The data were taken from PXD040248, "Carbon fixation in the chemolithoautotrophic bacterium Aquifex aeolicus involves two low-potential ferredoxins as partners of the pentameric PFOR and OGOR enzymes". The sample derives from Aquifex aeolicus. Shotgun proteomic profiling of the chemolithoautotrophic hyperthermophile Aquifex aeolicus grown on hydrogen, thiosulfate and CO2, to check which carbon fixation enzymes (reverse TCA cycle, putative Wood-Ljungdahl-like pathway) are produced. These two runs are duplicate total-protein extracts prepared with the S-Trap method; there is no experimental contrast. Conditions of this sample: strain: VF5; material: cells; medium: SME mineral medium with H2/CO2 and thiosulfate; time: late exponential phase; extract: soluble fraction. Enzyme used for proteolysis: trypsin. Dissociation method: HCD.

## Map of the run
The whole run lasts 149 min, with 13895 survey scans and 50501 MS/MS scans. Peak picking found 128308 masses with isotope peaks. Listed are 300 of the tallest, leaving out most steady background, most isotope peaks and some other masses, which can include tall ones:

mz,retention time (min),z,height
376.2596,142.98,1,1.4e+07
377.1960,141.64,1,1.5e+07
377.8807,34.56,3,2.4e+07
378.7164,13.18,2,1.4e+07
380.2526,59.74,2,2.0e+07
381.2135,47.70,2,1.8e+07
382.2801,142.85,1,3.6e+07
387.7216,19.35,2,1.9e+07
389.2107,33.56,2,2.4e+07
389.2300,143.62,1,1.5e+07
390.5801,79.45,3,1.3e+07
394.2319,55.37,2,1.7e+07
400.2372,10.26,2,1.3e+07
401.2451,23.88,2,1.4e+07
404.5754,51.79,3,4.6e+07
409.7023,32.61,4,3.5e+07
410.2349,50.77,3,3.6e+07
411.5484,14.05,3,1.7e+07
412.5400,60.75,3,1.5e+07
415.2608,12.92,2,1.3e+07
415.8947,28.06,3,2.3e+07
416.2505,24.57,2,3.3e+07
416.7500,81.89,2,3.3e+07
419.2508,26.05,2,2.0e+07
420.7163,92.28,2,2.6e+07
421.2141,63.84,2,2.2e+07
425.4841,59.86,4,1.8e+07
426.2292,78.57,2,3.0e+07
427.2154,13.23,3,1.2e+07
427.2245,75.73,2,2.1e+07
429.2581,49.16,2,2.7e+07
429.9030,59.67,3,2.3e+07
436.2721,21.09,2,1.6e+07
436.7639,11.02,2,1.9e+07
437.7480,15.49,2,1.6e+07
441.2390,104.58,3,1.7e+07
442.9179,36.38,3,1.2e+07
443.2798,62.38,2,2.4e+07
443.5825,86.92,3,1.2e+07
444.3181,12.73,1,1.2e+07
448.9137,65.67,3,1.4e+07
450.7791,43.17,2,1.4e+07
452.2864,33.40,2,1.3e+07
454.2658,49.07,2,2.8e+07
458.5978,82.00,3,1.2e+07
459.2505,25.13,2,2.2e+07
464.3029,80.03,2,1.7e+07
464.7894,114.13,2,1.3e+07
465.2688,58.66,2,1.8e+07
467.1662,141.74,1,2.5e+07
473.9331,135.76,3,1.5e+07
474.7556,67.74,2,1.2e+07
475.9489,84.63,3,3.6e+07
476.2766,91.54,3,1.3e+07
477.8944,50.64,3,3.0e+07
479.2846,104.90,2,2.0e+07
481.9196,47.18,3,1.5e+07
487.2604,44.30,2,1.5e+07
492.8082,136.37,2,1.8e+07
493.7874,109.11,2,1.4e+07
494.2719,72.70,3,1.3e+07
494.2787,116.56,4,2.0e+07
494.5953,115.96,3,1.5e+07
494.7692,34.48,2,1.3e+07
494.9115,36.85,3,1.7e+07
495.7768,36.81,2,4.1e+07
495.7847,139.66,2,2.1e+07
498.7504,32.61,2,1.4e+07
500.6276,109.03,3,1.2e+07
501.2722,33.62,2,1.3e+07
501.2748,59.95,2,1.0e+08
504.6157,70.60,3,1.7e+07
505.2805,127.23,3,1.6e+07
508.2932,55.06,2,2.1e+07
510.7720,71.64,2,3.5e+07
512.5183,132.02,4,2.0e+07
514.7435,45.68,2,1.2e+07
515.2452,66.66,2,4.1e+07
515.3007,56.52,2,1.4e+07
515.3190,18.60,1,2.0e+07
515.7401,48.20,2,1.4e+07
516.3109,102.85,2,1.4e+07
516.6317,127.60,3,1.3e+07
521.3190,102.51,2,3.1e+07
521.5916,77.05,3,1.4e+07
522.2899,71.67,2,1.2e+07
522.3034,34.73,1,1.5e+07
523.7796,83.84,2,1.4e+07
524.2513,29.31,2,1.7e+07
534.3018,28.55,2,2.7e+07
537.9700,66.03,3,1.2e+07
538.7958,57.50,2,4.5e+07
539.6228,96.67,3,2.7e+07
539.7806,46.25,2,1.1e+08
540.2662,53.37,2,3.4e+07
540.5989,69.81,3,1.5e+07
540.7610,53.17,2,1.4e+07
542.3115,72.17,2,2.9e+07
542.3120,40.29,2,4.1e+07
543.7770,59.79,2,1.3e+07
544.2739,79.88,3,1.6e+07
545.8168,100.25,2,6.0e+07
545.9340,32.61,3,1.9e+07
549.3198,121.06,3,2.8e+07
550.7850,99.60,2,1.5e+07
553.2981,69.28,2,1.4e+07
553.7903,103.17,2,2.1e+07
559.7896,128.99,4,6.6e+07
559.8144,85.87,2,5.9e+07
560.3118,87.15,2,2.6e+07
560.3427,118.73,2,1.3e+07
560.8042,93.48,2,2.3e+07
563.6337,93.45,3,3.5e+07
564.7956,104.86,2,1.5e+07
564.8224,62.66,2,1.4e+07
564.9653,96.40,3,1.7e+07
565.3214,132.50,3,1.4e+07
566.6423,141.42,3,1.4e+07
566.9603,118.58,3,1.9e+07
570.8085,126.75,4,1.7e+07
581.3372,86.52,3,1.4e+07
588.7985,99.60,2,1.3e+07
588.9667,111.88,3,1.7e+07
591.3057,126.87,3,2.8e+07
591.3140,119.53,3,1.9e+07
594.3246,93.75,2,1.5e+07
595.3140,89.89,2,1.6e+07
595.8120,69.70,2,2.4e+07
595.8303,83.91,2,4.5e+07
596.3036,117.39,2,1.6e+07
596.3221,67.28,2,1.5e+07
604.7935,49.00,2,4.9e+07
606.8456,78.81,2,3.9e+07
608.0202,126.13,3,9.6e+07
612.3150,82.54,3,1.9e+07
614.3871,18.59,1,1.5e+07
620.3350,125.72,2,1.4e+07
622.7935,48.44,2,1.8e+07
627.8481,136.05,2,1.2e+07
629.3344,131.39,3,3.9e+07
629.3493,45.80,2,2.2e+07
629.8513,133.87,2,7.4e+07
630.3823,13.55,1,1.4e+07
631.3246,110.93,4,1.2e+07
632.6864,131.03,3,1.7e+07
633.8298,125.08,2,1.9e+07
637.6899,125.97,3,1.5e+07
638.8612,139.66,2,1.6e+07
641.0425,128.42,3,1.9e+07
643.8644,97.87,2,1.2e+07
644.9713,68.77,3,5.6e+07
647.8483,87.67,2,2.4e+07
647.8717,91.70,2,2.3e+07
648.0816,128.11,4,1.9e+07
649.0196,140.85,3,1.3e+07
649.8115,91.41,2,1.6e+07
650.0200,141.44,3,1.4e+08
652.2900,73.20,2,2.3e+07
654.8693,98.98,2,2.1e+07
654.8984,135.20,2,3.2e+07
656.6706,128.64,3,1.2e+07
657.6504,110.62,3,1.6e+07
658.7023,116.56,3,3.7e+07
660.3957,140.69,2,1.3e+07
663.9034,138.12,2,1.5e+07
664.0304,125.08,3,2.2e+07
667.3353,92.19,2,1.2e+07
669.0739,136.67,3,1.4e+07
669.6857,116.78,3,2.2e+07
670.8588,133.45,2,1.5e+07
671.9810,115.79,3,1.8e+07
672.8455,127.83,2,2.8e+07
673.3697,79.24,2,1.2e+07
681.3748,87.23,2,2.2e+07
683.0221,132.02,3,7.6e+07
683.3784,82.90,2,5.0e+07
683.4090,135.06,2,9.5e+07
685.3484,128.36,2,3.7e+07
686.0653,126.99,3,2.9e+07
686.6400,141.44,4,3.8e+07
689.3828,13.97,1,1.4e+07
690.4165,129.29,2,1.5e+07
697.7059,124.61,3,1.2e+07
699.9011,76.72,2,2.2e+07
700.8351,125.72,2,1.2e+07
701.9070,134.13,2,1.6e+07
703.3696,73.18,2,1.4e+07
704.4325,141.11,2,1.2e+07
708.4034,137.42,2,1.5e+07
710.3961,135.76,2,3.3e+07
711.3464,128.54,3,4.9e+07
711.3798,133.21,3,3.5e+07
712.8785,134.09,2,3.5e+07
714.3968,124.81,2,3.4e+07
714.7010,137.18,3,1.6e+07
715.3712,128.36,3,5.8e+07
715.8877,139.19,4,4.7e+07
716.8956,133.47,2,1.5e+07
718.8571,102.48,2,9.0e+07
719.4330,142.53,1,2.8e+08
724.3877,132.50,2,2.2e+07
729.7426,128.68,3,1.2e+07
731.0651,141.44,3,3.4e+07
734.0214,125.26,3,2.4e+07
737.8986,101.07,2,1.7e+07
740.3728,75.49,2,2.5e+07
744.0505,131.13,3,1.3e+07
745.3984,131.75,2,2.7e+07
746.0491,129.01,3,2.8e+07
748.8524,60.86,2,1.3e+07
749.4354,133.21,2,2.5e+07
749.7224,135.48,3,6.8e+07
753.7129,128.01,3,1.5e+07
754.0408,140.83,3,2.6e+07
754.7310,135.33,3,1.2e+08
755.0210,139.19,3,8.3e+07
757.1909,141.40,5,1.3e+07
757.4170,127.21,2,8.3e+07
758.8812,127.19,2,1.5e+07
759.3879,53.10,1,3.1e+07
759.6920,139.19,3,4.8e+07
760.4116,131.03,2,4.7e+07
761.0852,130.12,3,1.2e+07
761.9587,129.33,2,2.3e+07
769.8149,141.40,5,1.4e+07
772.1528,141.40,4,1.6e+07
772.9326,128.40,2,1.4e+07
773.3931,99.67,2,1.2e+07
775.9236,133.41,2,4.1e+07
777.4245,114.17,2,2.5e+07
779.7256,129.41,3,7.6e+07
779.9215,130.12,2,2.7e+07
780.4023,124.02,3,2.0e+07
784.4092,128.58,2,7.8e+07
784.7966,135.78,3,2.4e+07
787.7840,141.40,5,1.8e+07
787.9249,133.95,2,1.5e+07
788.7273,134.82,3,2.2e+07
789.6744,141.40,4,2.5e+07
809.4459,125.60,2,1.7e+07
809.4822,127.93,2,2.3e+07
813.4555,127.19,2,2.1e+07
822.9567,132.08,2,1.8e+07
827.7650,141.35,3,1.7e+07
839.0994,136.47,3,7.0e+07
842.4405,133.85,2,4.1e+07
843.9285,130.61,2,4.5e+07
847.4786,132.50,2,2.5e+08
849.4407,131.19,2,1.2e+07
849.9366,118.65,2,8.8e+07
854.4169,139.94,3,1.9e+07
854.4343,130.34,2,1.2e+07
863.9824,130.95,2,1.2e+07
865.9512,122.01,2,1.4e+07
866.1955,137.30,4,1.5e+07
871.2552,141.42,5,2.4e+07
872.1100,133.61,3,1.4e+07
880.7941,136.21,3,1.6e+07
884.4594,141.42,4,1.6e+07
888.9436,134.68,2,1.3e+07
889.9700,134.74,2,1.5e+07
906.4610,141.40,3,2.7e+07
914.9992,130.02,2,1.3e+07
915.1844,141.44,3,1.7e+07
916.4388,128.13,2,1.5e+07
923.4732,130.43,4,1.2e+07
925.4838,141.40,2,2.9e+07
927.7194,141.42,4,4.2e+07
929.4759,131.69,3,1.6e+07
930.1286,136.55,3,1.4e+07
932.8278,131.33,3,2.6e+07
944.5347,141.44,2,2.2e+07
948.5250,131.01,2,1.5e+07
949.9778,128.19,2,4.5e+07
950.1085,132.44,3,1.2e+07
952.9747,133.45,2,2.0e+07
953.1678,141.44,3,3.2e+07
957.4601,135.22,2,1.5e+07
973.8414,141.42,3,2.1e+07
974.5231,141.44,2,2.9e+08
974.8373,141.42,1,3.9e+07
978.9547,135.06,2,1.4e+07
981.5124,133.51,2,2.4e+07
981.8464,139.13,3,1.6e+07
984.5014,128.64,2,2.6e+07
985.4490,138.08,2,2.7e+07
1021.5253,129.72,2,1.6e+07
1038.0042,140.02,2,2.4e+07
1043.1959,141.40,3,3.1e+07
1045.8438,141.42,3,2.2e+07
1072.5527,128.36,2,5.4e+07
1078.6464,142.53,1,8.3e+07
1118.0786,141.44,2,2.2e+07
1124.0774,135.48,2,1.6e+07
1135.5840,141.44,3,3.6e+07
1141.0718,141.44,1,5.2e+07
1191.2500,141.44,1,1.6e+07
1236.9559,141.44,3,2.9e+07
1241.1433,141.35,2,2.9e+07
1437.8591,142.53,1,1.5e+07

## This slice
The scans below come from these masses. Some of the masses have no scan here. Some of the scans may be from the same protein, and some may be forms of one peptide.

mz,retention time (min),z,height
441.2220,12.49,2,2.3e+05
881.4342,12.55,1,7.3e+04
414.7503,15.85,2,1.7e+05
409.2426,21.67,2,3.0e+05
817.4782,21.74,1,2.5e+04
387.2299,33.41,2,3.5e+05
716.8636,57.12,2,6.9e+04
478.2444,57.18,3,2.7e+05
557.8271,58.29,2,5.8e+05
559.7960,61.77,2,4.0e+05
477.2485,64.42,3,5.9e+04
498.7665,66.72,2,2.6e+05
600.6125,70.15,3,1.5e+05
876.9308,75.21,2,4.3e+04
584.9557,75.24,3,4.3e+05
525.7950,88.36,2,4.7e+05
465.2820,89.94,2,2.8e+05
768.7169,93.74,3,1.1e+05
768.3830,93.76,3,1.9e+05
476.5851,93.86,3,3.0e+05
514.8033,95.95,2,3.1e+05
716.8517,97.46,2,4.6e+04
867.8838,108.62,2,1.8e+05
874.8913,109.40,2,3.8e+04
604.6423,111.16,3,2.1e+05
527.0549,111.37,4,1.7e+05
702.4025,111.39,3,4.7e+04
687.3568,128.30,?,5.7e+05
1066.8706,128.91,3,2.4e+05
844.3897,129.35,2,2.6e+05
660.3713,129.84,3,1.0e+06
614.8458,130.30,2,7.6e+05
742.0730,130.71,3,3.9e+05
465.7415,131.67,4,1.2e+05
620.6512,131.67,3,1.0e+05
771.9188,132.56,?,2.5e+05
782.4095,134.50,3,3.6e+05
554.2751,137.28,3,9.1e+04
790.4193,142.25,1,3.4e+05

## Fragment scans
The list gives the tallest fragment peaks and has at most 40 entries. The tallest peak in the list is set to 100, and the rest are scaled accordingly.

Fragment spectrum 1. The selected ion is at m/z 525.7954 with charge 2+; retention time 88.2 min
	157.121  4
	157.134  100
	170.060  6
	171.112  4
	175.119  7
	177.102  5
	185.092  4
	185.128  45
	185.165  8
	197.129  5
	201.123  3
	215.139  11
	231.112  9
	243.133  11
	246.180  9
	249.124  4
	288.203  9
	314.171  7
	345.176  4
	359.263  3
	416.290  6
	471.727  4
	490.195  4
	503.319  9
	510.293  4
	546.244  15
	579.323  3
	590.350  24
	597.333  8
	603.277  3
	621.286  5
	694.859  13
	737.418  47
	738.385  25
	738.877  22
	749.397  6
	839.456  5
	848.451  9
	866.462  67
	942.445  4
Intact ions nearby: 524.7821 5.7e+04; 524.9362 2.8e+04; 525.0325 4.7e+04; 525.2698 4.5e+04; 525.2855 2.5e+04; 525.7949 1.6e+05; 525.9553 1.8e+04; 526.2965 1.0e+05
Fragment assignments: 157.134 a2, 171.112 internal-GL, 185.128 b2, 215.139 internal-LE-CO, 243.133 internal-LE, 246.180 y2, 314.171 b3, 345.176 internal-SSGL, 359.263 y3, 416.290 y4, 503.319 y5, 590.350 y6, 737.418 y7, 848.451 y8-H2O, 866.462 y8
Proposed sequence: ALEFSSGLVK [very high]
Source protein: UvrABC system protein A (uvrA, O66911)

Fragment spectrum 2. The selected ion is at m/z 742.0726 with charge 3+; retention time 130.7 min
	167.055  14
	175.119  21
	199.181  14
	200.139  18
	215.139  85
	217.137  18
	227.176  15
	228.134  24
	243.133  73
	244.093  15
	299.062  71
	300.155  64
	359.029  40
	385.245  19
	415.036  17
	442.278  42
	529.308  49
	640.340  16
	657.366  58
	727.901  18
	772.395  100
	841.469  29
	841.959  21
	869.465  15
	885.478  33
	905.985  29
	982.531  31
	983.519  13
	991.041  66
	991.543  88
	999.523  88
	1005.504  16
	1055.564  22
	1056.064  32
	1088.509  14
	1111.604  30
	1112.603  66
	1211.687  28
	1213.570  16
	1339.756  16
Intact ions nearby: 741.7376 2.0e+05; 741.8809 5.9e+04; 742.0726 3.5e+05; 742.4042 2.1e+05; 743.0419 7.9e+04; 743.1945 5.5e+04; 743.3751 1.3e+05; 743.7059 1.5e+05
Fragment assignments: 175.119 y1, 200.139 internal-NI-CO, 215.139 a2, 228.134 internal-NI, 243.133 b2, 244.093 internal-EN, 300.155 b3, 442.278 y4, 529.308 y5, 640.340 y6-NH3, 657.366 y6, 727.901 y13^2, 772.395 y7, 841.469 y15^2, 885.478 y8, 905.985 y16^2, 982.531 y18-NH3^2, 991.041 y18^2, 991.543 y18^2 M+1, 999.523 y9, 1055.564 y19^2, 1056.064 y19^2 M+1, 1111.604 b10, 1112.603 y10, 1211.687 y11, 1339.756 y12
Proposed sequence: IEGLENIDKVINIDQSPIGR with an M+1 precursor [very high]
Source protein: UvrABC system protein A (uvrA, O66911)

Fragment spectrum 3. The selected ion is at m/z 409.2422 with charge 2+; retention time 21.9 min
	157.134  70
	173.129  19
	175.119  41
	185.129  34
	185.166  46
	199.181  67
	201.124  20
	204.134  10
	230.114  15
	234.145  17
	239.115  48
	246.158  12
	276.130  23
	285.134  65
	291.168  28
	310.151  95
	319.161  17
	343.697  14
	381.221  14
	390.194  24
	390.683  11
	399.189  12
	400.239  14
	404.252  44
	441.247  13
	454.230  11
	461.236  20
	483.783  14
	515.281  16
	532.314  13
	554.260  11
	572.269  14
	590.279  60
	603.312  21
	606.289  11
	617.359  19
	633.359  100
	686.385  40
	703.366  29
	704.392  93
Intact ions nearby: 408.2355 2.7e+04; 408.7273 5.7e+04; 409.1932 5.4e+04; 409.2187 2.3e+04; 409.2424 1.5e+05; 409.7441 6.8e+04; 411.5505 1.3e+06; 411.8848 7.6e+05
Fragment assignments: 157.134 a2, 185.129 b2, 234.145 y2, 291.168 y3, 343.697 y7-H2O^2, 400.239 precursor-H2O^2, 404.252 y4, 515.281 y5-NH3, 532.314 y5, 633.359 y6, 686.385 y7-H2O, 704.392 y7
Proposed sequence: LATQLGSK [very high]
Source protein: UvrABC system protein A (uvrA, O66911)

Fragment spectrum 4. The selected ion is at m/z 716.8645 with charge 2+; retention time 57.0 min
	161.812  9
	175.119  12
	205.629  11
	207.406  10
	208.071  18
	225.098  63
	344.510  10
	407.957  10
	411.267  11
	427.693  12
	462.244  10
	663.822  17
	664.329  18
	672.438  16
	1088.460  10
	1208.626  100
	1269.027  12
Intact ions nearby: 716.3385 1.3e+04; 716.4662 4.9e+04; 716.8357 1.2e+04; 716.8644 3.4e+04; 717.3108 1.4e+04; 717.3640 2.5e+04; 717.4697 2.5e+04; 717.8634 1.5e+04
Fragment assignments: 175.119 y1, 225.098 b2, 664.329 y13-H2O^2, 1208.626 y12
Proposed sequence: SHPSSLTGAYLSGR [low]
Source protein: UvrABC system protein A (uvrA, O66911), if the peptide is right

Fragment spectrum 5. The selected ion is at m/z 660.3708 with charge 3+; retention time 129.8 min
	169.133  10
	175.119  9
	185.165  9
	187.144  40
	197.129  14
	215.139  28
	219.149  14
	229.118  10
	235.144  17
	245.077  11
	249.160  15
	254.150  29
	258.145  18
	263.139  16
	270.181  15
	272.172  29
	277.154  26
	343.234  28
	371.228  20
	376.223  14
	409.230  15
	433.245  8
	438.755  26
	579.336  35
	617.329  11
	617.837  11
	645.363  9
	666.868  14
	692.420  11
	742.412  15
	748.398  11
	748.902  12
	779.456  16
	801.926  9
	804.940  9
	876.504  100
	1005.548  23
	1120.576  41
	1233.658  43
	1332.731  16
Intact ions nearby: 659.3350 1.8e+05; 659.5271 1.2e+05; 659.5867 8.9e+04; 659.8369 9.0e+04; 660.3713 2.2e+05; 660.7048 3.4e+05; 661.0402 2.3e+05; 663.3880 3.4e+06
Fragment assignments: 175.119 y1, 187.144 a2, 197.129 b2-H2O, 215.139 b2, 229.118 internal-LD, 235.144 internal-YV-CO, 245.077 internal-DE, 249.160 internal-LY-CO, 254.150 b3-H2O, 258.145 internal-TGV, 263.139 internal-YV, 270.181 internal-GVL, 272.172 y2, 277.154 internal-LY, 343.234 a4, 371.228 b4, 376.223 internal-VLY, 409.230 y3, 433.245 internal-GVLY, 438.755 y8^2, 579.336 y5, 617.329 y11^2, 666.868 y12^2, 692.420 y6, 748.398 y13^2, 748.902 y13^2 M+1, 779.456 y7, 804.940 y14^2, 876.504 y8, 1005.548 y9, 1120.576 y10, 1233.658 y11, 1332.731 y12
Proposed sequence: LTGVLYVLDEPSIGLHPR [very high]
Source protein: UvrABC system protein A (uvrA, O66911)

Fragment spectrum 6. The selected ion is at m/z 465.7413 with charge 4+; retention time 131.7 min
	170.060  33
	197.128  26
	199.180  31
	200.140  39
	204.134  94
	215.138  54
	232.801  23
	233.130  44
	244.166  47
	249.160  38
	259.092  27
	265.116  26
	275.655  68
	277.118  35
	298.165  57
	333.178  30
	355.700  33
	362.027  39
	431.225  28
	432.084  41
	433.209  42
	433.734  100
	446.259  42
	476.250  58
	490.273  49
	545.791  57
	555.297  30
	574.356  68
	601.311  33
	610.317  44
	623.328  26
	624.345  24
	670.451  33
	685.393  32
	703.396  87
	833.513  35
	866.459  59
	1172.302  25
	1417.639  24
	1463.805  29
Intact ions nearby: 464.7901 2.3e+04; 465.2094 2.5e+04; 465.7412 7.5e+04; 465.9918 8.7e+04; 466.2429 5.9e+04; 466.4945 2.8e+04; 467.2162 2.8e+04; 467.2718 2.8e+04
Fragment assignments: 200.140 b2, 204.134 y2, 259.092 internal-EE, 277.118 internal-EF, 333.178 y3, 433.734 y7^2, 446.259 y4, 476.250 b4, 490.273 y8^2, 545.791 y9-H2O^2, 574.356 y5, 610.317 y10-H2O^2, 623.328 b5, 685.393 y6-H2O, 703.396 y6, 866.459 y7
Proposed sequence: AKEFFEELYEKLEGK [very high]
Source protein: UvrABC system protein A (uvrA, O66911)

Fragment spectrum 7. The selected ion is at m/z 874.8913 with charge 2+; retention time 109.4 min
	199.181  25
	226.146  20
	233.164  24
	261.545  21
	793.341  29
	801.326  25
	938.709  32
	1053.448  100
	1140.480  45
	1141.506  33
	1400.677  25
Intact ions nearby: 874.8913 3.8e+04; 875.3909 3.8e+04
Fragment assignments: 233.164 a2, 793.341 y7, 1053.448 y9, 1140.480 y10
Proposed sequence: LFSFNSPYGAC(pam)PSC(cam)K [very low]
Source protein: UvrABC system protein A (uvrA, O66911), if the peptide is right

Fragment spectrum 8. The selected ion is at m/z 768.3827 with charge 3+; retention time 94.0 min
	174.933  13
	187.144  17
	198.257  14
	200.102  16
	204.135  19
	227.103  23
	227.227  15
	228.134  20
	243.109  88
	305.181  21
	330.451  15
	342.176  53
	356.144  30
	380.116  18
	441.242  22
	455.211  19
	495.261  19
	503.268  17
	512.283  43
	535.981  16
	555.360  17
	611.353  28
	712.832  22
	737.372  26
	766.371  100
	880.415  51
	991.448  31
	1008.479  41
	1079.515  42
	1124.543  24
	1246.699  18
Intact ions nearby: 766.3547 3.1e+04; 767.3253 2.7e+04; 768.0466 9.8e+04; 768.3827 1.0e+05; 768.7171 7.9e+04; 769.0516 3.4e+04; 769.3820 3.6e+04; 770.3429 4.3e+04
Fragment assignments: 200.102 internal-AQ, 204.135 y2, 227.103 internal-PE, 228.134 internal-QV, 243.109 b3, 305.181 y3, 342.176 b4, 356.144 internal-PEE, 441.242 b5, 455.211 internal-PEEV, 495.261 b6-NH3, 512.283 b6, 611.353 b7, 766.371 y7, 880.415 y8, 991.448 y9-NH3, 1008.479 y9, 1079.515 y10, 1124.543 b12
Proposed sequence: GGQVVAVGTPEEVAQNPNSYTGK with an M+1 precursor [very high]
Source protein: UvrABC system protein A (uvrA, O66911)

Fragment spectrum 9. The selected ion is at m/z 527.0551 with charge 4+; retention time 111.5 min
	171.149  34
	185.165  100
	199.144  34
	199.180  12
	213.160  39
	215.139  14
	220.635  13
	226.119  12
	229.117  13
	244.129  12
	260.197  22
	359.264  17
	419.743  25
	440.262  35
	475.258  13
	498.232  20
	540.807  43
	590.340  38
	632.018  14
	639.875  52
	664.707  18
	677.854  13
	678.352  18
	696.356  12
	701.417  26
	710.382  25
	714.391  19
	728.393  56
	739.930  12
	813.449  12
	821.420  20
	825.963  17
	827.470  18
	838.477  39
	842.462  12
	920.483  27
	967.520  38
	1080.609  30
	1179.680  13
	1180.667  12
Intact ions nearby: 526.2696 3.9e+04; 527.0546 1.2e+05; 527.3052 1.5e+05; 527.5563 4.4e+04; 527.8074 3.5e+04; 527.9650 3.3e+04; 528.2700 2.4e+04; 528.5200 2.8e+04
Fragment assignments: 171.149 internal-VV-CO, 185.165 a2, 199.144 internal-VV, 213.160 b2, 229.117 internal-LD, 244.129 internal-DK, 260.197 y2, 359.264 y3, 419.743 y7^2, 475.258 y8-H2O^2, 540.807 y9^2, 590.340 y10^2, 639.875 y11^2, 664.707 y18^3, 701.417 y6, 710.382 b7-H2O, 728.393 b7, 739.930 y13^2, 827.470 b8, 838.477 y7, 967.520 y8, 1080.609 y9, 1179.680 y10
Proposed sequence: LVDKGNTVVVIEHNLDVIK [very high]
Source protein: UvrABC system protein A (uvrA, O66911)

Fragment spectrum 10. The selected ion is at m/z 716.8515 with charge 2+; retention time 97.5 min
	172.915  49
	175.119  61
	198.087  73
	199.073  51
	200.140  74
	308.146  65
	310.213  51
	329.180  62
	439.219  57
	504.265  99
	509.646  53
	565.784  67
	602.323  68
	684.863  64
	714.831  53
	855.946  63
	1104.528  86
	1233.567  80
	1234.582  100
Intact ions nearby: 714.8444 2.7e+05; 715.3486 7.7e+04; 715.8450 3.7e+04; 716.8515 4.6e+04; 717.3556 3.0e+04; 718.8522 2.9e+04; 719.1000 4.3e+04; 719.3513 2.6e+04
Fragment assignments: 200.140 b2, 329.180 b3, 439.219 y3, 1104.528 y8, 1233.567 y9
Proposed sequence: AKEFFEELYEK [low]
Source protein: UvrABC system protein A (uvrA, O66911), if the peptide is right

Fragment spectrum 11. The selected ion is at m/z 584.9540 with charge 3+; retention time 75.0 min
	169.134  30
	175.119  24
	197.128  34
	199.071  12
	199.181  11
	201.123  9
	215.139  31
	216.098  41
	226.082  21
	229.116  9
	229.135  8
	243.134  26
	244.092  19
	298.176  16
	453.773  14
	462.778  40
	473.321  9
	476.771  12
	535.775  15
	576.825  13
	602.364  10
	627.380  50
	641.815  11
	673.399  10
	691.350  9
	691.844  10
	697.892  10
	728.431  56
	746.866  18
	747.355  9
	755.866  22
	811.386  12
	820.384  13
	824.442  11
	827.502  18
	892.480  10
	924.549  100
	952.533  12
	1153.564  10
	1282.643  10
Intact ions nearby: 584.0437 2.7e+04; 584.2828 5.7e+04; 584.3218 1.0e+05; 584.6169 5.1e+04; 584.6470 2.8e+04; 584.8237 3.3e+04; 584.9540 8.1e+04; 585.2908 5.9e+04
Fragment assignments: 215.139 a2, 243.134 b2, 641.815 y11^2, 691.350 y12^2, 746.866 y13-H2O^2, 747.355 y13-NH3^2, 755.866 y13^2, 811.386 y14-H2O^2, 820.384 y14^2, 1153.564 y10
Proposed sequence: IEEVESGKEELFSEK [high]
Source protein: UvrABC system protein A (uvrA, O66911)

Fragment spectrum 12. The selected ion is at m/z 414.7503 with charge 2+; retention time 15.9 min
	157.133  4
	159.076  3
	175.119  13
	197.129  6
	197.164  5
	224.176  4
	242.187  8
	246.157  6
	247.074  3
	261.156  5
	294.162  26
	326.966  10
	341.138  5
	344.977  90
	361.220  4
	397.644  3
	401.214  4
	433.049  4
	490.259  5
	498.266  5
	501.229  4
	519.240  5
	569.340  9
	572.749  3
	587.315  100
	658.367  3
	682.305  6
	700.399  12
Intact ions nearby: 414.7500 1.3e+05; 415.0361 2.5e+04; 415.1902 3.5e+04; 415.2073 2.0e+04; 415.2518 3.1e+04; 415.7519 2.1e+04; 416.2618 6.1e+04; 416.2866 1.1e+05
Fragment assignments: 175.119 y1, 224.176 b2-H2O, 242.187 b2, 294.162 y5^2, 361.220 y3, 490.259 y4, 587.315 y5, 700.399 y6
Proposed sequence: KLPESVR [very high]
Source protein: UvrABC system protein A (uvrA, O66911)

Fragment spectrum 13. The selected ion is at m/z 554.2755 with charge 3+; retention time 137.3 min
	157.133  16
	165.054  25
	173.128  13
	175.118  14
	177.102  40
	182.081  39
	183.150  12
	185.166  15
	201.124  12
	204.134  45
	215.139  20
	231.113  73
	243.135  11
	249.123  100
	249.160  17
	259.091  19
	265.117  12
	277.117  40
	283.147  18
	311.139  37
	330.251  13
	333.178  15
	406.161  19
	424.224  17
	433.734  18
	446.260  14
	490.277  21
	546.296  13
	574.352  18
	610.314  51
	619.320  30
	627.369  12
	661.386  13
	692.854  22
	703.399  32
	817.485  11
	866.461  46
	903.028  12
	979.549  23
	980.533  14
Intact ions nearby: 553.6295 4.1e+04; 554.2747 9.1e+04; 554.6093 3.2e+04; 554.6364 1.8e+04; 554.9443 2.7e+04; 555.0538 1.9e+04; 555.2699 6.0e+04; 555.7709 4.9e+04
Compared with scan 6, the neutral mass is about 199.13 Da lighter. Shared peaks include that scan's y2, y3, y4, y5, y6, y7, y7^2 and y8^2. Shifted by that mass: scan 6's b4 to 277.117 (b2 here).
Fragment assignments: 204.134 y2, 215.139 internal-EL-CO, 243.135 internal-EL, 249.123 a2, 259.091 internal-EE, 277.117 b2, 333.178 y3, 406.161 internal-FEE, 433.734 y7^2, 446.260 y4, 490.277 y8^2, 574.352 y5, 610.314 y10-H2O^2, 619.320 y10^2, 692.854 y11^2, 703.399 y6, 866.461 y7, 979.549 y8
Proposed sequence: EFFEELYEKLEGK [very high]
Source protein: UvrABC system protein A (uvrA, O66911)

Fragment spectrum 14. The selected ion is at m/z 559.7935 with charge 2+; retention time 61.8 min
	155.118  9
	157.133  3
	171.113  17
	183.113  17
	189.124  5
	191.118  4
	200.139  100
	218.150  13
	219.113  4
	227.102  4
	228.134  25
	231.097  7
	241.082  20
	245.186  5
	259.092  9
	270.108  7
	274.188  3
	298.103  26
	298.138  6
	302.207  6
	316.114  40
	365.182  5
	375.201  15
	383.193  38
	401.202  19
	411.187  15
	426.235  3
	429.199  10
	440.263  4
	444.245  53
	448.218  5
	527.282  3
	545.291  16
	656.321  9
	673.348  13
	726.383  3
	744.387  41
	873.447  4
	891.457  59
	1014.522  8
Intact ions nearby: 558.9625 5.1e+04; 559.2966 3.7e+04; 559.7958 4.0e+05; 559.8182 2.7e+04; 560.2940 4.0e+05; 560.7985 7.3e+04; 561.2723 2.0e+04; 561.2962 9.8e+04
Fragment assignments: 191.118 internal-FA-CO, 200.139 a2, 218.150 y2, 219.113 internal-FA, 227.102 internal-PE, 228.134 b2, 298.138 internal-PEA, 375.201 b3, 426.235 y4-H2O, 444.245 y4, 448.218 internal-FAQT, 527.282 y5-H2O, 545.291 y5, 656.321 y6-NH3, 673.348 y6, 726.383 y7-H2O, 744.387 y7, 873.447 y8-H2O, 891.457 y8
Proposed sequence: NLFAQTPEAK [very high]
Source protein: UvrABC system protein A (uvrA, O66911)

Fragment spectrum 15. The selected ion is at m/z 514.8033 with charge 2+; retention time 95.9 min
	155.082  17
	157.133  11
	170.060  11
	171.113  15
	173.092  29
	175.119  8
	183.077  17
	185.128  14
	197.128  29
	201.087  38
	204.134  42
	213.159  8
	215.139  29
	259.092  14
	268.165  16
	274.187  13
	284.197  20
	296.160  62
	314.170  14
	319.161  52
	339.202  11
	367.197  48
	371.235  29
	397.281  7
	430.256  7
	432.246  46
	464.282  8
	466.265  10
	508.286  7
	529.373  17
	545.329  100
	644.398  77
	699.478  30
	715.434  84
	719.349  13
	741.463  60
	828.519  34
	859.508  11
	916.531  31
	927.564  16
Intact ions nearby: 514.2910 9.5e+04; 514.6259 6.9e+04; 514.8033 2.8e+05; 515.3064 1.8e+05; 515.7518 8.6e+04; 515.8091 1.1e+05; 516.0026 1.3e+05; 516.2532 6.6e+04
Fragment assignments: 157.133 internal-AL-CO, 173.092 a2, 183.077 b2-H2O, 185.128 internal-AL, 201.087 b2, 204.134 y2, 213.159 internal-VL, 284.197 internal-LAV, 296.160 b3-H2O, 314.170 b3, 319.161 y3, 367.197 b4-H2O, 397.281 internal-LAVL, 432.246 y4, 466.265 b5-H2O, 545.329 y5, 644.398 y6, 715.434 y7, 828.519 y8
Proposed sequence: EALAVLIDGK [very high]
Source protein: UvrABC system protein A (uvrA, O66911)
Looks chimeric with: LGC(cam)GIGVILK, charge 2, m/z 515.31; its peaks: 171.113 b2, 529.373 y5, 699.478 y7, 859.508 y8, 916.531 y9

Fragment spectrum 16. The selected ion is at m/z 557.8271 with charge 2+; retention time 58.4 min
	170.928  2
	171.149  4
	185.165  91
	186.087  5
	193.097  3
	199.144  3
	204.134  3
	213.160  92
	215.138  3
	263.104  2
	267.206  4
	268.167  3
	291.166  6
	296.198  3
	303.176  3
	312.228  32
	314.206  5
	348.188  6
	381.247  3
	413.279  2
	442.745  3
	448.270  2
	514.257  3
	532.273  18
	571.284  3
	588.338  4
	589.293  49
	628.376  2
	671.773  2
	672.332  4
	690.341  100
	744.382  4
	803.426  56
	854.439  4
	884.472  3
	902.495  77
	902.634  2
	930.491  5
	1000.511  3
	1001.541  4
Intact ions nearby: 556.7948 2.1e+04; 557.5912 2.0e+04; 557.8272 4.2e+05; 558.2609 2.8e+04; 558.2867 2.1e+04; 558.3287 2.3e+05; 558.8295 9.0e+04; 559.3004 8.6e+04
Fragment assignments: 171.149 internal-VV-CO, 185.165 a2, 199.144 internal-VV, 204.134 y2, 213.160 b2, 215.138 internal-IT, 291.166 y3, 296.198 internal-VIT-H2O, 312.228 b3, 314.206 internal-VIT, 348.188 y4, 413.279 internal-VVIT, 442.745 y10-H2O^2, 514.257 y6-H2O, 532.273 y6, 571.284 y7-H2O, 589.293 y7, 672.332 y8-H2O, 690.341 y8, 803.426 y9, 902.495 y10
Proposed sequence: LVVITGPSGSGK [very high]
Source protein: UvrABC system protein A (uvrA, O66911)

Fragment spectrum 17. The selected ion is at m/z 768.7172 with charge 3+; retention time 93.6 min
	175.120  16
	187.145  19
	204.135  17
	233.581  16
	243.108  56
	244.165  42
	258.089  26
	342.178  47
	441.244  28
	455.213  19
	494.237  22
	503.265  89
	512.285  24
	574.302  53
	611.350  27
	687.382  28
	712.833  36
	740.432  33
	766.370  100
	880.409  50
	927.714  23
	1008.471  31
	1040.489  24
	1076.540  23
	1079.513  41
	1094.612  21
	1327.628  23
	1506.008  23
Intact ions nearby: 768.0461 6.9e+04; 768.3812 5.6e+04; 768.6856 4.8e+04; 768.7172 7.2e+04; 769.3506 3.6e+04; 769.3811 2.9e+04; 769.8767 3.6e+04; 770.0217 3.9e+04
Fragment assignments: 204.135 y2, 243.108 b3, 342.178 b4, 441.244 b5, 455.213 internal-PEEV, 512.285 b6, 611.350 b7, 766.370 y7, 880.409 y8, 1008.471 y9, 1079.513 y10
Proposed sequence: GGQVVAVGTPEEVAQNPNSYTGK with an M+2 precursor [high]
Source protein: UvrABC system protein A (uvrA, O66911)

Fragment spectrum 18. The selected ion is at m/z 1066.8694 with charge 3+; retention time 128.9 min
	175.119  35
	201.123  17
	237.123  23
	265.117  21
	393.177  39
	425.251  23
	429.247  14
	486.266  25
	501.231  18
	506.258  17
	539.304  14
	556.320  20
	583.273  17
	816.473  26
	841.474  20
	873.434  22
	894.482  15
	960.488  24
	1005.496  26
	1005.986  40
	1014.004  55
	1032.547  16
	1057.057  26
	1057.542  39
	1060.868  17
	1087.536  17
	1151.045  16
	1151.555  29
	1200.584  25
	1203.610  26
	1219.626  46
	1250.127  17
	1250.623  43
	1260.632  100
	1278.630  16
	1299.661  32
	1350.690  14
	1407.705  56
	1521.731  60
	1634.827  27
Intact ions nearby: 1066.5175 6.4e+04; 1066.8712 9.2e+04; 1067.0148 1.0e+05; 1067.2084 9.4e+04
Fragment assignments: 201.123 a2, 429.247 y5, 486.266 y6, 501.231 b5, 539.304 y11^2, 583.273 b6-NH3, 841.474 y9, 960.488 y19^2, 1060.868 precursor-NH3^3, 1151.045 y22^2, 1151.555 y22^2 M+1, 1200.584 y23^2, 1250.127 y24^2, 1250.623 y24^2 M+1, 1260.632 b12-H2O, 1278.630 b12, 1299.661 y25^2, 1350.690 y14
Proposed sequence: DLGNTVVVVEHDPETIESADHVIELGPGAGK with an M+1 precursor [high]
Source protein: UvrABC system protein A (uvrA, O66911)

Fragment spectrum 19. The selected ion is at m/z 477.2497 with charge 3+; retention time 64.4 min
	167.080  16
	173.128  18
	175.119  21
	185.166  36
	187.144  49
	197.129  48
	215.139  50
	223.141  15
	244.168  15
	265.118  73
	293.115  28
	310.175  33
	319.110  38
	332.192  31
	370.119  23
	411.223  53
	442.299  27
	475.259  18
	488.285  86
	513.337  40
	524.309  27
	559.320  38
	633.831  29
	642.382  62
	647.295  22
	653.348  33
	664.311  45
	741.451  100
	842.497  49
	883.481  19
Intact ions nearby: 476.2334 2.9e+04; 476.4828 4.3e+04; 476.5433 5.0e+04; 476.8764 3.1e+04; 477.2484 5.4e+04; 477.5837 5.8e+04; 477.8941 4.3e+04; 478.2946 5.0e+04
Fragment assignments: 310.175 y2, 411.223 y3, 524.309 y4, 633.831 y10^2, 653.348 y5, 664.311 b5
Proposed sequence: YNRETLEITYK [high]
Source protein: UvrABC system protein A (uvrA, O66911)

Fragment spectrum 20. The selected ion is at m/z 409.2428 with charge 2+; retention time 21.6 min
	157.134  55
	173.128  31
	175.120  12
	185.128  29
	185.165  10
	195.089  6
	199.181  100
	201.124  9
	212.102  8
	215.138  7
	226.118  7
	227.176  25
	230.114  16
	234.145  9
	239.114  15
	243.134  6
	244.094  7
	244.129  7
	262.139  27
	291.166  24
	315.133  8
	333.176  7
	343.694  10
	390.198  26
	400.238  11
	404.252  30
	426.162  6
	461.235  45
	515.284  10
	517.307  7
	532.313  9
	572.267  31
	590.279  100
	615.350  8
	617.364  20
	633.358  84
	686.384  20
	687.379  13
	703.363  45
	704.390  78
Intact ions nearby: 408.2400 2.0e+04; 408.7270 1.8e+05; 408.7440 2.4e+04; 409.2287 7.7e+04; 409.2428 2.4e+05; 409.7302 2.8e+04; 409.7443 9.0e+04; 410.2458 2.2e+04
Same precursor as scan 3 and at about the same time. Recurring here: that scan's b2, y2, y3, y4, y5, y6 and y7.
Fragment assignments: 157.134 a2, 185.128 b2, 234.145 y2, 291.166 y3, 343.694 y7-H2O^2, 400.238 precursor-H2O^2, 404.252 y4, 515.284 y5-NH3, 532.313 y5, 615.350 y6-H2O, 633.358 y6, 686.384 y7-H2O, 704.390 y7
Proposed sequence: LATQLGSK [very high]
Source protein: UvrABC system protein A (uvrA, O66911)
Looks chimeric with: LLEAGADK, charge 2, m/z 408.73; its peaks: 227.176 b2, 262.139 y2, 333.176 y3, 390.198 y4, 461.235 y5, 590.279 y6, 703.363 y7

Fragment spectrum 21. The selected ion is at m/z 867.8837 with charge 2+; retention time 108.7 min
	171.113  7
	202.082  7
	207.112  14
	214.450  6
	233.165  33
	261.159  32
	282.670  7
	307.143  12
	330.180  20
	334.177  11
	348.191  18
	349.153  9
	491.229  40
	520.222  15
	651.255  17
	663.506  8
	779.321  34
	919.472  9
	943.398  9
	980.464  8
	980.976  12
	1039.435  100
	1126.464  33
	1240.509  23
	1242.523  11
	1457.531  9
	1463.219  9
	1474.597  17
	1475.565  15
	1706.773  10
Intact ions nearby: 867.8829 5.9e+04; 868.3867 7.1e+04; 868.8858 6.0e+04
Fragment assignments: 202.082 internal-NS, 233.165 a2, 261.159 b2, 307.143 y2, 330.180 b3-H2O, 348.191 b3, 349.153 internal-SFN, 491.229 y4, 520.222 y9^2, 651.255 y5, 779.321 y7, 1039.435 y9, 1126.464 y10, 1240.509 y11, 1474.597 y13
Proposed sequence: LFSFNSPYGAC(cam)PSC(cam)K [very high]
Source protein: UvrABC system protein A (uvrA, O66911)

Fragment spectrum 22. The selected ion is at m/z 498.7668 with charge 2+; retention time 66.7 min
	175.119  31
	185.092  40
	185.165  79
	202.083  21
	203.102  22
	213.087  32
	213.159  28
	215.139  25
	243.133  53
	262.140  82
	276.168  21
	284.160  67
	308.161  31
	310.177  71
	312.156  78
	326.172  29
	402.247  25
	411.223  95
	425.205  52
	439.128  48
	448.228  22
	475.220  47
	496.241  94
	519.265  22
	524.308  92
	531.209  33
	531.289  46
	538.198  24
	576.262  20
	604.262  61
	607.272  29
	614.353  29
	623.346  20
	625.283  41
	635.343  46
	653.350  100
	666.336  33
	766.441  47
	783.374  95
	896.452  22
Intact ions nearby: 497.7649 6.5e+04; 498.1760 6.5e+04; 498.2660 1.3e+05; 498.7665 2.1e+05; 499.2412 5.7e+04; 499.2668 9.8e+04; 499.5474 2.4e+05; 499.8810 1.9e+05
Compared with scan 19, the neutral mass is about 433.21 Da lighter. Shared peaks include that scan's y2, y3, y4 and y5.
Fragment assignments: 203.102 a2, 213.087 b2-H2O, 310.177 y2, 326.172 b3-H2O, 411.223 y3, 524.308 y4, 635.343 y5-H2O, 653.350 y5, 766.441 y6
Proposed sequence: ETLEITYK [very high]
Source protein: UvrABC system protein A (uvrA, O66911)

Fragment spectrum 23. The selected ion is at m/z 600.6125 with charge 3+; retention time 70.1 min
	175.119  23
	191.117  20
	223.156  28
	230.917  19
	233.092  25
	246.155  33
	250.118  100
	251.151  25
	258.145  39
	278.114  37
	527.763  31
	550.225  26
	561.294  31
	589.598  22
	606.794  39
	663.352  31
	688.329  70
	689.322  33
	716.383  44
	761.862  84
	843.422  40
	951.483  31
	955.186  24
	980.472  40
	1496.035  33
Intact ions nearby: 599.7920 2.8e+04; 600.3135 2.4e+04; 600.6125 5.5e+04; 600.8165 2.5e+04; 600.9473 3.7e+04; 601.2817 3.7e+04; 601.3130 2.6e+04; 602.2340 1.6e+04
Fragment assignments: 250.118 a2, 258.145 y2-H2O, 278.114 b2, 527.763 y9^2, 561.294 y5, 606.794 y11^2, 688.329 y12^2, 761.862 y13^2
Proposed sequence: NYFYGTHEQVGEVEK [high]
Source protein: UvrABC system protein A (uvrA, O66911)

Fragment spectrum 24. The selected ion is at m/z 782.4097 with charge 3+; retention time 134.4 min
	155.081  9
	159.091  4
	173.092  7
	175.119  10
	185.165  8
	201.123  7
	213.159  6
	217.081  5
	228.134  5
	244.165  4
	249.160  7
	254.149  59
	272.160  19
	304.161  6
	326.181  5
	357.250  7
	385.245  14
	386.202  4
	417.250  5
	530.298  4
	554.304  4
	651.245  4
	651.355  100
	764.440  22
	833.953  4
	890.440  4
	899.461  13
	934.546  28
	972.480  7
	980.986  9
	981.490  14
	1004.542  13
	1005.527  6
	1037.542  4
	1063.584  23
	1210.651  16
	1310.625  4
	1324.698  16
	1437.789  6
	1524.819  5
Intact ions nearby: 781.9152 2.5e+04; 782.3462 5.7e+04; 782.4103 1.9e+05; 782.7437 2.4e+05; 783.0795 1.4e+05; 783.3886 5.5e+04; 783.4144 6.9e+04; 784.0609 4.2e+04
Fragment assignments: 155.081 b2-H2O, 173.092 b2, 175.119 y1, 185.165 internal-VL-CO, 201.123 internal-TV, 213.159 internal-VL, 217.081 internal-SE, 228.134 internal-LN, 244.165 a3, 254.149 b3-H2O, 272.160 b3, 304.161 y2, 326.181 y5^2, 357.250 a4, 385.245 b4, 417.250 y3, 530.298 b5-H2O, 554.304 y4, 651.355 y5, 764.440 y6, 899.461 y16^2, 934.546 y8, 972.480 y17-NH3^2, 980.986 y17^2, 981.490 y17^2 M+1, 1037.542 y18^2, 1063.584 y9, 1210.651 y10, 1324.698 y11, 1437.789 y12, 1524.819 y13
Proposed sequence: ATVLYGSESLNFEGIIPHLER [very high]
Source protein: UvrABC system protein A (uvrA, O66911)

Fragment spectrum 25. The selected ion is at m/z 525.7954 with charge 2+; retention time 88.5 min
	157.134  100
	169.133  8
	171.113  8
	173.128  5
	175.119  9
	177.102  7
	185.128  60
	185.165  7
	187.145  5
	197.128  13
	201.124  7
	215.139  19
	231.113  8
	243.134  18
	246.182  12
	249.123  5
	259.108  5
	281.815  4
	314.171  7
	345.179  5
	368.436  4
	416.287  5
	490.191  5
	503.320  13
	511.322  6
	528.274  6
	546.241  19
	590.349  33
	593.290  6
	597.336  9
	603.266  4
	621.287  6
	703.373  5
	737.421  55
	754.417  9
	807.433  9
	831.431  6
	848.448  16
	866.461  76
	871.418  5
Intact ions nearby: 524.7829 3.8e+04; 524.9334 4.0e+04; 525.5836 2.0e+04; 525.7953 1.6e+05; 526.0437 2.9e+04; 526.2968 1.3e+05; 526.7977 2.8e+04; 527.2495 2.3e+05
Same precursor as scan 1 and at about the same time. The peaks in common include scan 1's b2, b3, y2, y4, y5, y6, y7 and y8.
Fragment assignments: 157.134 a2, 171.113 internal-GL, 185.128 b2, 215.139 internal-LE-CO, 243.134 internal-LE, 246.182 y2, 314.171 b3, 345.179 internal-SSGL, 416.287 y4, 503.320 y5, 590.349 y6, 737.421 y7, 848.448 y8-H2O, 866.461 y8
Proposed sequence: ALEFSSGLVK [very high]
Source protein: UvrABC system protein A (uvrA, O66911)

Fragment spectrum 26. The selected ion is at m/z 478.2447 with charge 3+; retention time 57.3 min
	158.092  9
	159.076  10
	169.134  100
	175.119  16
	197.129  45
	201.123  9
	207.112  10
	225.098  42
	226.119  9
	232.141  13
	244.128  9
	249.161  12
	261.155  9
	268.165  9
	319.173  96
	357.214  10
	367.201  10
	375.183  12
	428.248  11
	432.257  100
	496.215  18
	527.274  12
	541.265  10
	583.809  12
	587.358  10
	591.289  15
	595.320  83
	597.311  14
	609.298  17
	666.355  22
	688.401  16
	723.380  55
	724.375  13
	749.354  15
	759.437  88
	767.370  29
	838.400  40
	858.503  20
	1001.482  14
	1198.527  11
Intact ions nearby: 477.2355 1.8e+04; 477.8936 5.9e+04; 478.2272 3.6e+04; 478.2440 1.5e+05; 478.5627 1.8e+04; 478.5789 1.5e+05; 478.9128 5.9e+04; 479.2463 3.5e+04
Fragment assignments: 158.092 y1-NH3, 159.076 internal-TG, 175.119 y1, 201.123 internal-SL, 225.098 b2, 232.141 y2, 319.173 y3, 375.183 b8-H2O^2, 432.257 y4, 496.215 b5, 591.289 b6-H2O, 595.320 y5, 609.298 b6, 666.355 y6, 723.380 y7, 749.354 b8-H2O, 767.370 b8, 838.400 b9
Proposed sequence: SHPSSLTGAYLSGR [very high]
Source protein: UvrABC system protein A (uvrA, O66911)

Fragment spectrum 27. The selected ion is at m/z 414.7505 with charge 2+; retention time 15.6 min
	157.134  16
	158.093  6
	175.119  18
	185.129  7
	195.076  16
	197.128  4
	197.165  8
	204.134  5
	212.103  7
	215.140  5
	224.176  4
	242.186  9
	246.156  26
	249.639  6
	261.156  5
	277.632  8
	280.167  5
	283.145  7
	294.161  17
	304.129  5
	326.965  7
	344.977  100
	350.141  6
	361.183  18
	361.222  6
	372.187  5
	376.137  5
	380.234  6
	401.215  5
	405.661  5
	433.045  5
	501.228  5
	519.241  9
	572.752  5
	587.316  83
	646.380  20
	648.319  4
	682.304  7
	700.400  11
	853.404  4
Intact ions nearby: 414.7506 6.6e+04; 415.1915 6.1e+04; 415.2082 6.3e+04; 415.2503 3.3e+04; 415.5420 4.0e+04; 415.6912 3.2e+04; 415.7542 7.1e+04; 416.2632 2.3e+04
Same precursor as scan 12 and at about the same time. Shared peaks include scan 12's b2, y1, y3, y5, y5^2 and y6.
Fragment assignments: 158.093 y1-NH3, 175.119 y1, 224.176 b2-H2O, 242.186 b2, 294.161 y5^2, 361.222 y3, 587.316 y5, 700.400 y6
Proposed sequence: KLPESVR [high]
Source protein: UvrABC system protein A (uvrA, O66911)

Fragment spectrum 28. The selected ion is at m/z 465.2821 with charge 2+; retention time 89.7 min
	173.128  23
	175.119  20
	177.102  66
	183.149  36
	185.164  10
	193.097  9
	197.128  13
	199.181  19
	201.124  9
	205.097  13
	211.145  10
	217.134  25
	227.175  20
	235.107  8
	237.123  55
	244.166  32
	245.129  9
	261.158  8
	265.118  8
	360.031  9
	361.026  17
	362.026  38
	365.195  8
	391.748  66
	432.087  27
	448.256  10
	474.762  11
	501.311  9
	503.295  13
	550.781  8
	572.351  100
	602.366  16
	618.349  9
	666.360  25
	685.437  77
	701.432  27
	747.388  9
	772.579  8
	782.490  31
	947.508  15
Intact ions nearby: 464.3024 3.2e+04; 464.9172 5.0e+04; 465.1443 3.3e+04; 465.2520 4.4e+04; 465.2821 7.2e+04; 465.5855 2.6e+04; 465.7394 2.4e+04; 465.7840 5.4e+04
Fragment assignments: 175.119 y1, 217.134 a2, 245.129 b2, 391.748 y7^2, 501.311 y4, 572.351 y5, 685.437 y6, 782.490 y7
Proposed sequence: FPIANVIR [very high]
Source protein: UvrABC system protein A (uvrA, O66911)

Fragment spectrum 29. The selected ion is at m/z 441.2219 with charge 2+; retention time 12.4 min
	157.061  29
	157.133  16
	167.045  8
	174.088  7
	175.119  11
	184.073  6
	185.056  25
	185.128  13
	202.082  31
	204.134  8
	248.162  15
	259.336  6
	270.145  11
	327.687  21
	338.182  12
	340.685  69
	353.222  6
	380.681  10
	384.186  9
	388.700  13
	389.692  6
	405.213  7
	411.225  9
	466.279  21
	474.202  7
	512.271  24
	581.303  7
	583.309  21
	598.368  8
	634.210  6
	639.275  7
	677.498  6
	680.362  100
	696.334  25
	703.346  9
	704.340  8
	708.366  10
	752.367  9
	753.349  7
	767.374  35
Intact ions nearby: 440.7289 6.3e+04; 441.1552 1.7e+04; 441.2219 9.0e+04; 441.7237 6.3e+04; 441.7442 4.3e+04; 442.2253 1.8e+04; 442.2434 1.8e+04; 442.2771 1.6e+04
Fragment assignments: 174.088 a2, 184.073 b2-H2O, 185.056 b2-NH3, 202.082 b2, 248.162 y2, 270.145 internal-PAT, 340.685 y6^2, 384.186 internal-NPAT, 388.700 y7-H2O^2, 411.225 y3, 512.271 y4, 583.309 y5, 680.362 y6
Proposed sequence: SNPATYTK [very high]
Source protein: UvrABC system protein A (uvrA, O66911)
Looks chimeric with: IADDYRK, charge 2, m/z 440.73; its peaks: 185.128 b2, 466.279 y3, 581.303 y4, 696.334 y5, 767.374 y6

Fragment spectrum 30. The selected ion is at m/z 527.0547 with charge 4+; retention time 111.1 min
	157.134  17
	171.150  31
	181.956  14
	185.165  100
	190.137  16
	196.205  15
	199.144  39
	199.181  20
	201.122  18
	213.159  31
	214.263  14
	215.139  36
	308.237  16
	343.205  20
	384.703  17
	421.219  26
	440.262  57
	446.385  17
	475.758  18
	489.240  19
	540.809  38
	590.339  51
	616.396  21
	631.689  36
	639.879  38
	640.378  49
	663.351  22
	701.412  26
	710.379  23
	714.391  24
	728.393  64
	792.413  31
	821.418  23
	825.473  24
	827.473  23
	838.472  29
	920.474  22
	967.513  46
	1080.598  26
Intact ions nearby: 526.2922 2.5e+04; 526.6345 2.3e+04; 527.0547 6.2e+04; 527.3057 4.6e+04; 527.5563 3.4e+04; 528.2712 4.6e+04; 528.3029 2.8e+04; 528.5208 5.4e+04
Same precursor as scan 9 and at about the same time. The peaks in common include that scan's b8, y6, y7, y8, y9, y9^2, y10^2 and y11^2.
Fragment assignments: 171.150 internal-VV-CO, 185.165 a2, 199.144 internal-VV, 201.122 internal-TV, 213.159 b2, 475.758 y8-NH3^2, 540.809 y9^2, 590.339 y10^2, 631.689 y17^3, 639.879 y11^2, 640.378 y11^2 M+1, 701.412 y6, 710.379 b7-H2O, 728.393 b7, 825.473 y15^2, 827.473 b8, 838.472 y7, 967.513 y8, 1080.598 y9
Proposed sequence: LVDKGNTVVVIEHNLDVIK [very high]
Source protein: UvrABC system protein A (uvrA, O66911)

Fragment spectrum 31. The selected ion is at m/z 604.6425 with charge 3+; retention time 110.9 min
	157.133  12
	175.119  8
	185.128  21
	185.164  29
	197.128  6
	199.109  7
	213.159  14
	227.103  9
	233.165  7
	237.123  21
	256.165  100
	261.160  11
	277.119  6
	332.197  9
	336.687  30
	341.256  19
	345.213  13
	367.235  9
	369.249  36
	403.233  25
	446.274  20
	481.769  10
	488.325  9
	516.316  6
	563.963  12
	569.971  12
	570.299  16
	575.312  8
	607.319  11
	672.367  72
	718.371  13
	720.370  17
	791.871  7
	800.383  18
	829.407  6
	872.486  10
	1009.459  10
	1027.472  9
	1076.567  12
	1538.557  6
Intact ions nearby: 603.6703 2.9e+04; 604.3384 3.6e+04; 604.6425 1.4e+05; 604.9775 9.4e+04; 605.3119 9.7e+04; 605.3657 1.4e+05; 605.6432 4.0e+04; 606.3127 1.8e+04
Fragment assignments: 175.119 y1, 185.164 a2, 199.109 internal-PE-CO, 213.159 b2, 227.103 internal-PE, 336.687 y6^2, 446.274 y4, 575.312 y5, 607.319 y11^2, 672.367 y6, 720.370 y13^2, 791.871 y14-NH3^2, 800.383 y14^2, 872.486 y8, 1009.459 b9-H2O, 1027.472 b9, 1076.567 y10
Proposed sequence: LVC(cam)PEHGFSIPELSAR [very high]
Source protein: UvrABC system protein A (uvrA, O66911)

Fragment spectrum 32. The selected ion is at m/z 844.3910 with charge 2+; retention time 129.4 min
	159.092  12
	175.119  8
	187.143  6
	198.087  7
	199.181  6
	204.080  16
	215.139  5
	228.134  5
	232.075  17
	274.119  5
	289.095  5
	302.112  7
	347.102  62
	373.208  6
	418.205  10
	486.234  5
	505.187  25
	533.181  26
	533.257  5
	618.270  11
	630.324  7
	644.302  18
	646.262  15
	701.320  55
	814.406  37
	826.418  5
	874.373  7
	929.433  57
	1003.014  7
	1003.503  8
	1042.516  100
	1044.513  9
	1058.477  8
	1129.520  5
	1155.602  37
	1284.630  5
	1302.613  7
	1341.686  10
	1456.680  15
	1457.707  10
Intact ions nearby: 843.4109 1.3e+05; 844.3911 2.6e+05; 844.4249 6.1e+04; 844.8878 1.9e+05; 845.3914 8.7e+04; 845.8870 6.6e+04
Fragment assignments: 159.092 imm(W), 175.119 y1, 204.080 a2, 232.075 b2, 274.119 internal-DW-CO, 302.112 internal-DW, 347.102 b3, 418.205 y4, 486.234 internal-ADWI, 505.187 a4, 533.181 b4, 618.270 a5, 644.302 y6, 646.262 b5, 701.320 y7, 814.406 y8, 874.373 b7, 929.433 y9, 1042.516 y10, 1155.602 y11, 1341.686 y12
Proposed sequence: C(cam)ADWIIDLGPEGGER [very high]
Source protein: UvrABC system protein A (uvrA, O66911)

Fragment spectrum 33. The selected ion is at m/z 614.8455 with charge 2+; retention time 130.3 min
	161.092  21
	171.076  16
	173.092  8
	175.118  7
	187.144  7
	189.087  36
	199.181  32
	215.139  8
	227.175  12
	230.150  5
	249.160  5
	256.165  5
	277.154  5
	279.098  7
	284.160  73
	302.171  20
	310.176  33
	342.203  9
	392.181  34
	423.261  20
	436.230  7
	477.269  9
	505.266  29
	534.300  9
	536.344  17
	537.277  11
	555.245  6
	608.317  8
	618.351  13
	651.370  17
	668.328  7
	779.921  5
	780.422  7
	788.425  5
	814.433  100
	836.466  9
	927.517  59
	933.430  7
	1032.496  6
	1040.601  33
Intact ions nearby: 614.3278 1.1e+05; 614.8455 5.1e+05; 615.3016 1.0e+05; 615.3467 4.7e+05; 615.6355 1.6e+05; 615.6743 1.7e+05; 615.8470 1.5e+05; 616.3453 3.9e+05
Fragment assignments: 161.092 a2, 171.076 b2-H2O, 187.144 internal-TL-CO, 189.087 b2, 199.181 internal-LI-CO, 215.139 internal-TL, 227.175 internal-LI, 249.160 internal-IY-CO, 277.154 internal-IY, 279.098 internal-YD, 284.160 b3-H2O, 302.171 b3, 310.176 y2, 342.203 internal-DIL, 392.181 internal-IYD, 423.261 y3, 505.266 internal-LIYD, 536.344 y4, 651.370 y5, 788.425 b7-H2O, 814.433 y6, 927.517 y7, 1040.601 y8
Proposed sequence: STLIYDILYK [very high]
Source protein: UvrABC system protein A (uvrA, O66911)

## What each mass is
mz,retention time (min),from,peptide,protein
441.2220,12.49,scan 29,SNPATYTK,uvrA
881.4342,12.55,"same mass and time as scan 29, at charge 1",SNPATYTK,uvrA
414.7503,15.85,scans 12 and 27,KLPESVR,uvrA
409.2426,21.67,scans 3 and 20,LATQLGSK,uvrA
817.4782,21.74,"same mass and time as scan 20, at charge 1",LATQLGSK,uvrA
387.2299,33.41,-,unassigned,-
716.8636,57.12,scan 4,SHPSSLTGAYLSGR (uncertain),"uvrA, if the peptide is right"
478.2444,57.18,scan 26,SHPSSLTGAYLSGR,uvrA
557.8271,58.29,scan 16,LVVITGPSGSGK,uvrA
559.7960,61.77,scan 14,NLFAQTPEAK,uvrA
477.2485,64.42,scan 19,YNRETLEITYK,uvrA
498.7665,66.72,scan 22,ETLEITYK,uvrA
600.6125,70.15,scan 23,NYFYGTHEQVGEVEK,uvrA
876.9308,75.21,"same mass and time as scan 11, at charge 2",IEEVESGKEELFSEK,uvrA
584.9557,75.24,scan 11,IEEVESGKEELFSEK,uvrA
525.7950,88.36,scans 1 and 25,ALEFSSGLVK,uvrA
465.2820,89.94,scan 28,FPIANVIR,uvrA
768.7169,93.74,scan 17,GGQVVAVGTPEEVAQNPNSYTGK with an M+2 precursor,uvrA
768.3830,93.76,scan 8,GGQVVAVGTPEEVAQNPNSYTGK with an M+1 precursor,uvrA
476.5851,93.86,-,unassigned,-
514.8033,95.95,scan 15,EALAVLIDGK,uvrA
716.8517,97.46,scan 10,AKEFFEELYEK (uncertain),"uvrA, if the peptide is right"
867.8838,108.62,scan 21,LFSFNSPYGAC(cam)PSC(cam)K,uvrA
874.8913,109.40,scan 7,LFSFNSPYGAC(pam)PSC(cam)K (only a guess),"uvrA, if the peptide is right"
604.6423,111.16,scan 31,LVC(cam)PEHGFSIPELSAR,uvrA
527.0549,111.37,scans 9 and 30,LVDKGNTVVVIEHNLDVIK,uvrA
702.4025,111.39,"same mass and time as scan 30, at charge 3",LVDKGNTVVVIEHNLDVIK,uvrA
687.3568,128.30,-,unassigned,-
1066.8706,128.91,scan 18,DLGNTVVVVEHDPETIESADHVIELGPGAGK with an M+1 precursor,uvrA
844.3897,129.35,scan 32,C(cam)ADWIIDLGPEGGER,uvrA
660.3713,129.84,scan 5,LTGVLYVLDEPSIGLHPR,uvrA
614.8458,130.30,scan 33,STLIYDILYK,uvrA
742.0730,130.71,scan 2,IEGLENIDKVINIDQSPIGR with an M+1 precursor,uvrA
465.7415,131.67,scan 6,AKEFFEELYEKLEGK,uvrA
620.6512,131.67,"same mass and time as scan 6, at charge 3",AKEFFEELYEKLEGK,uvrA
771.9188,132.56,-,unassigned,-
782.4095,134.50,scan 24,ATVLYGSESLNFEGIIPHLER,uvrA
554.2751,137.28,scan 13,EFFEELYEKLEGK,uvrA
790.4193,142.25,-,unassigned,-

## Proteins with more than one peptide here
- Scans 1, 2, 3, 5, 6, 8, 9, 11, 12, 13, 14, 15, 16, 17, 18, 19, 20, 21, 22, 23, 24, 25, 26, 27, 28, 29, 30, 31, 32 and 33: 25 peptides of UvrABC system protein A (uvrA, O66911). These scans cover residues 26-37, 224-279, 316-323, 335-362, 396-405, 418-432, 478-503, 517-547, 563-576, 627-636, 640-674, 678-685, 692-701, 750-760 and 857-913 of its 926 residues. Scans 4, 7 and 10 may belong here too.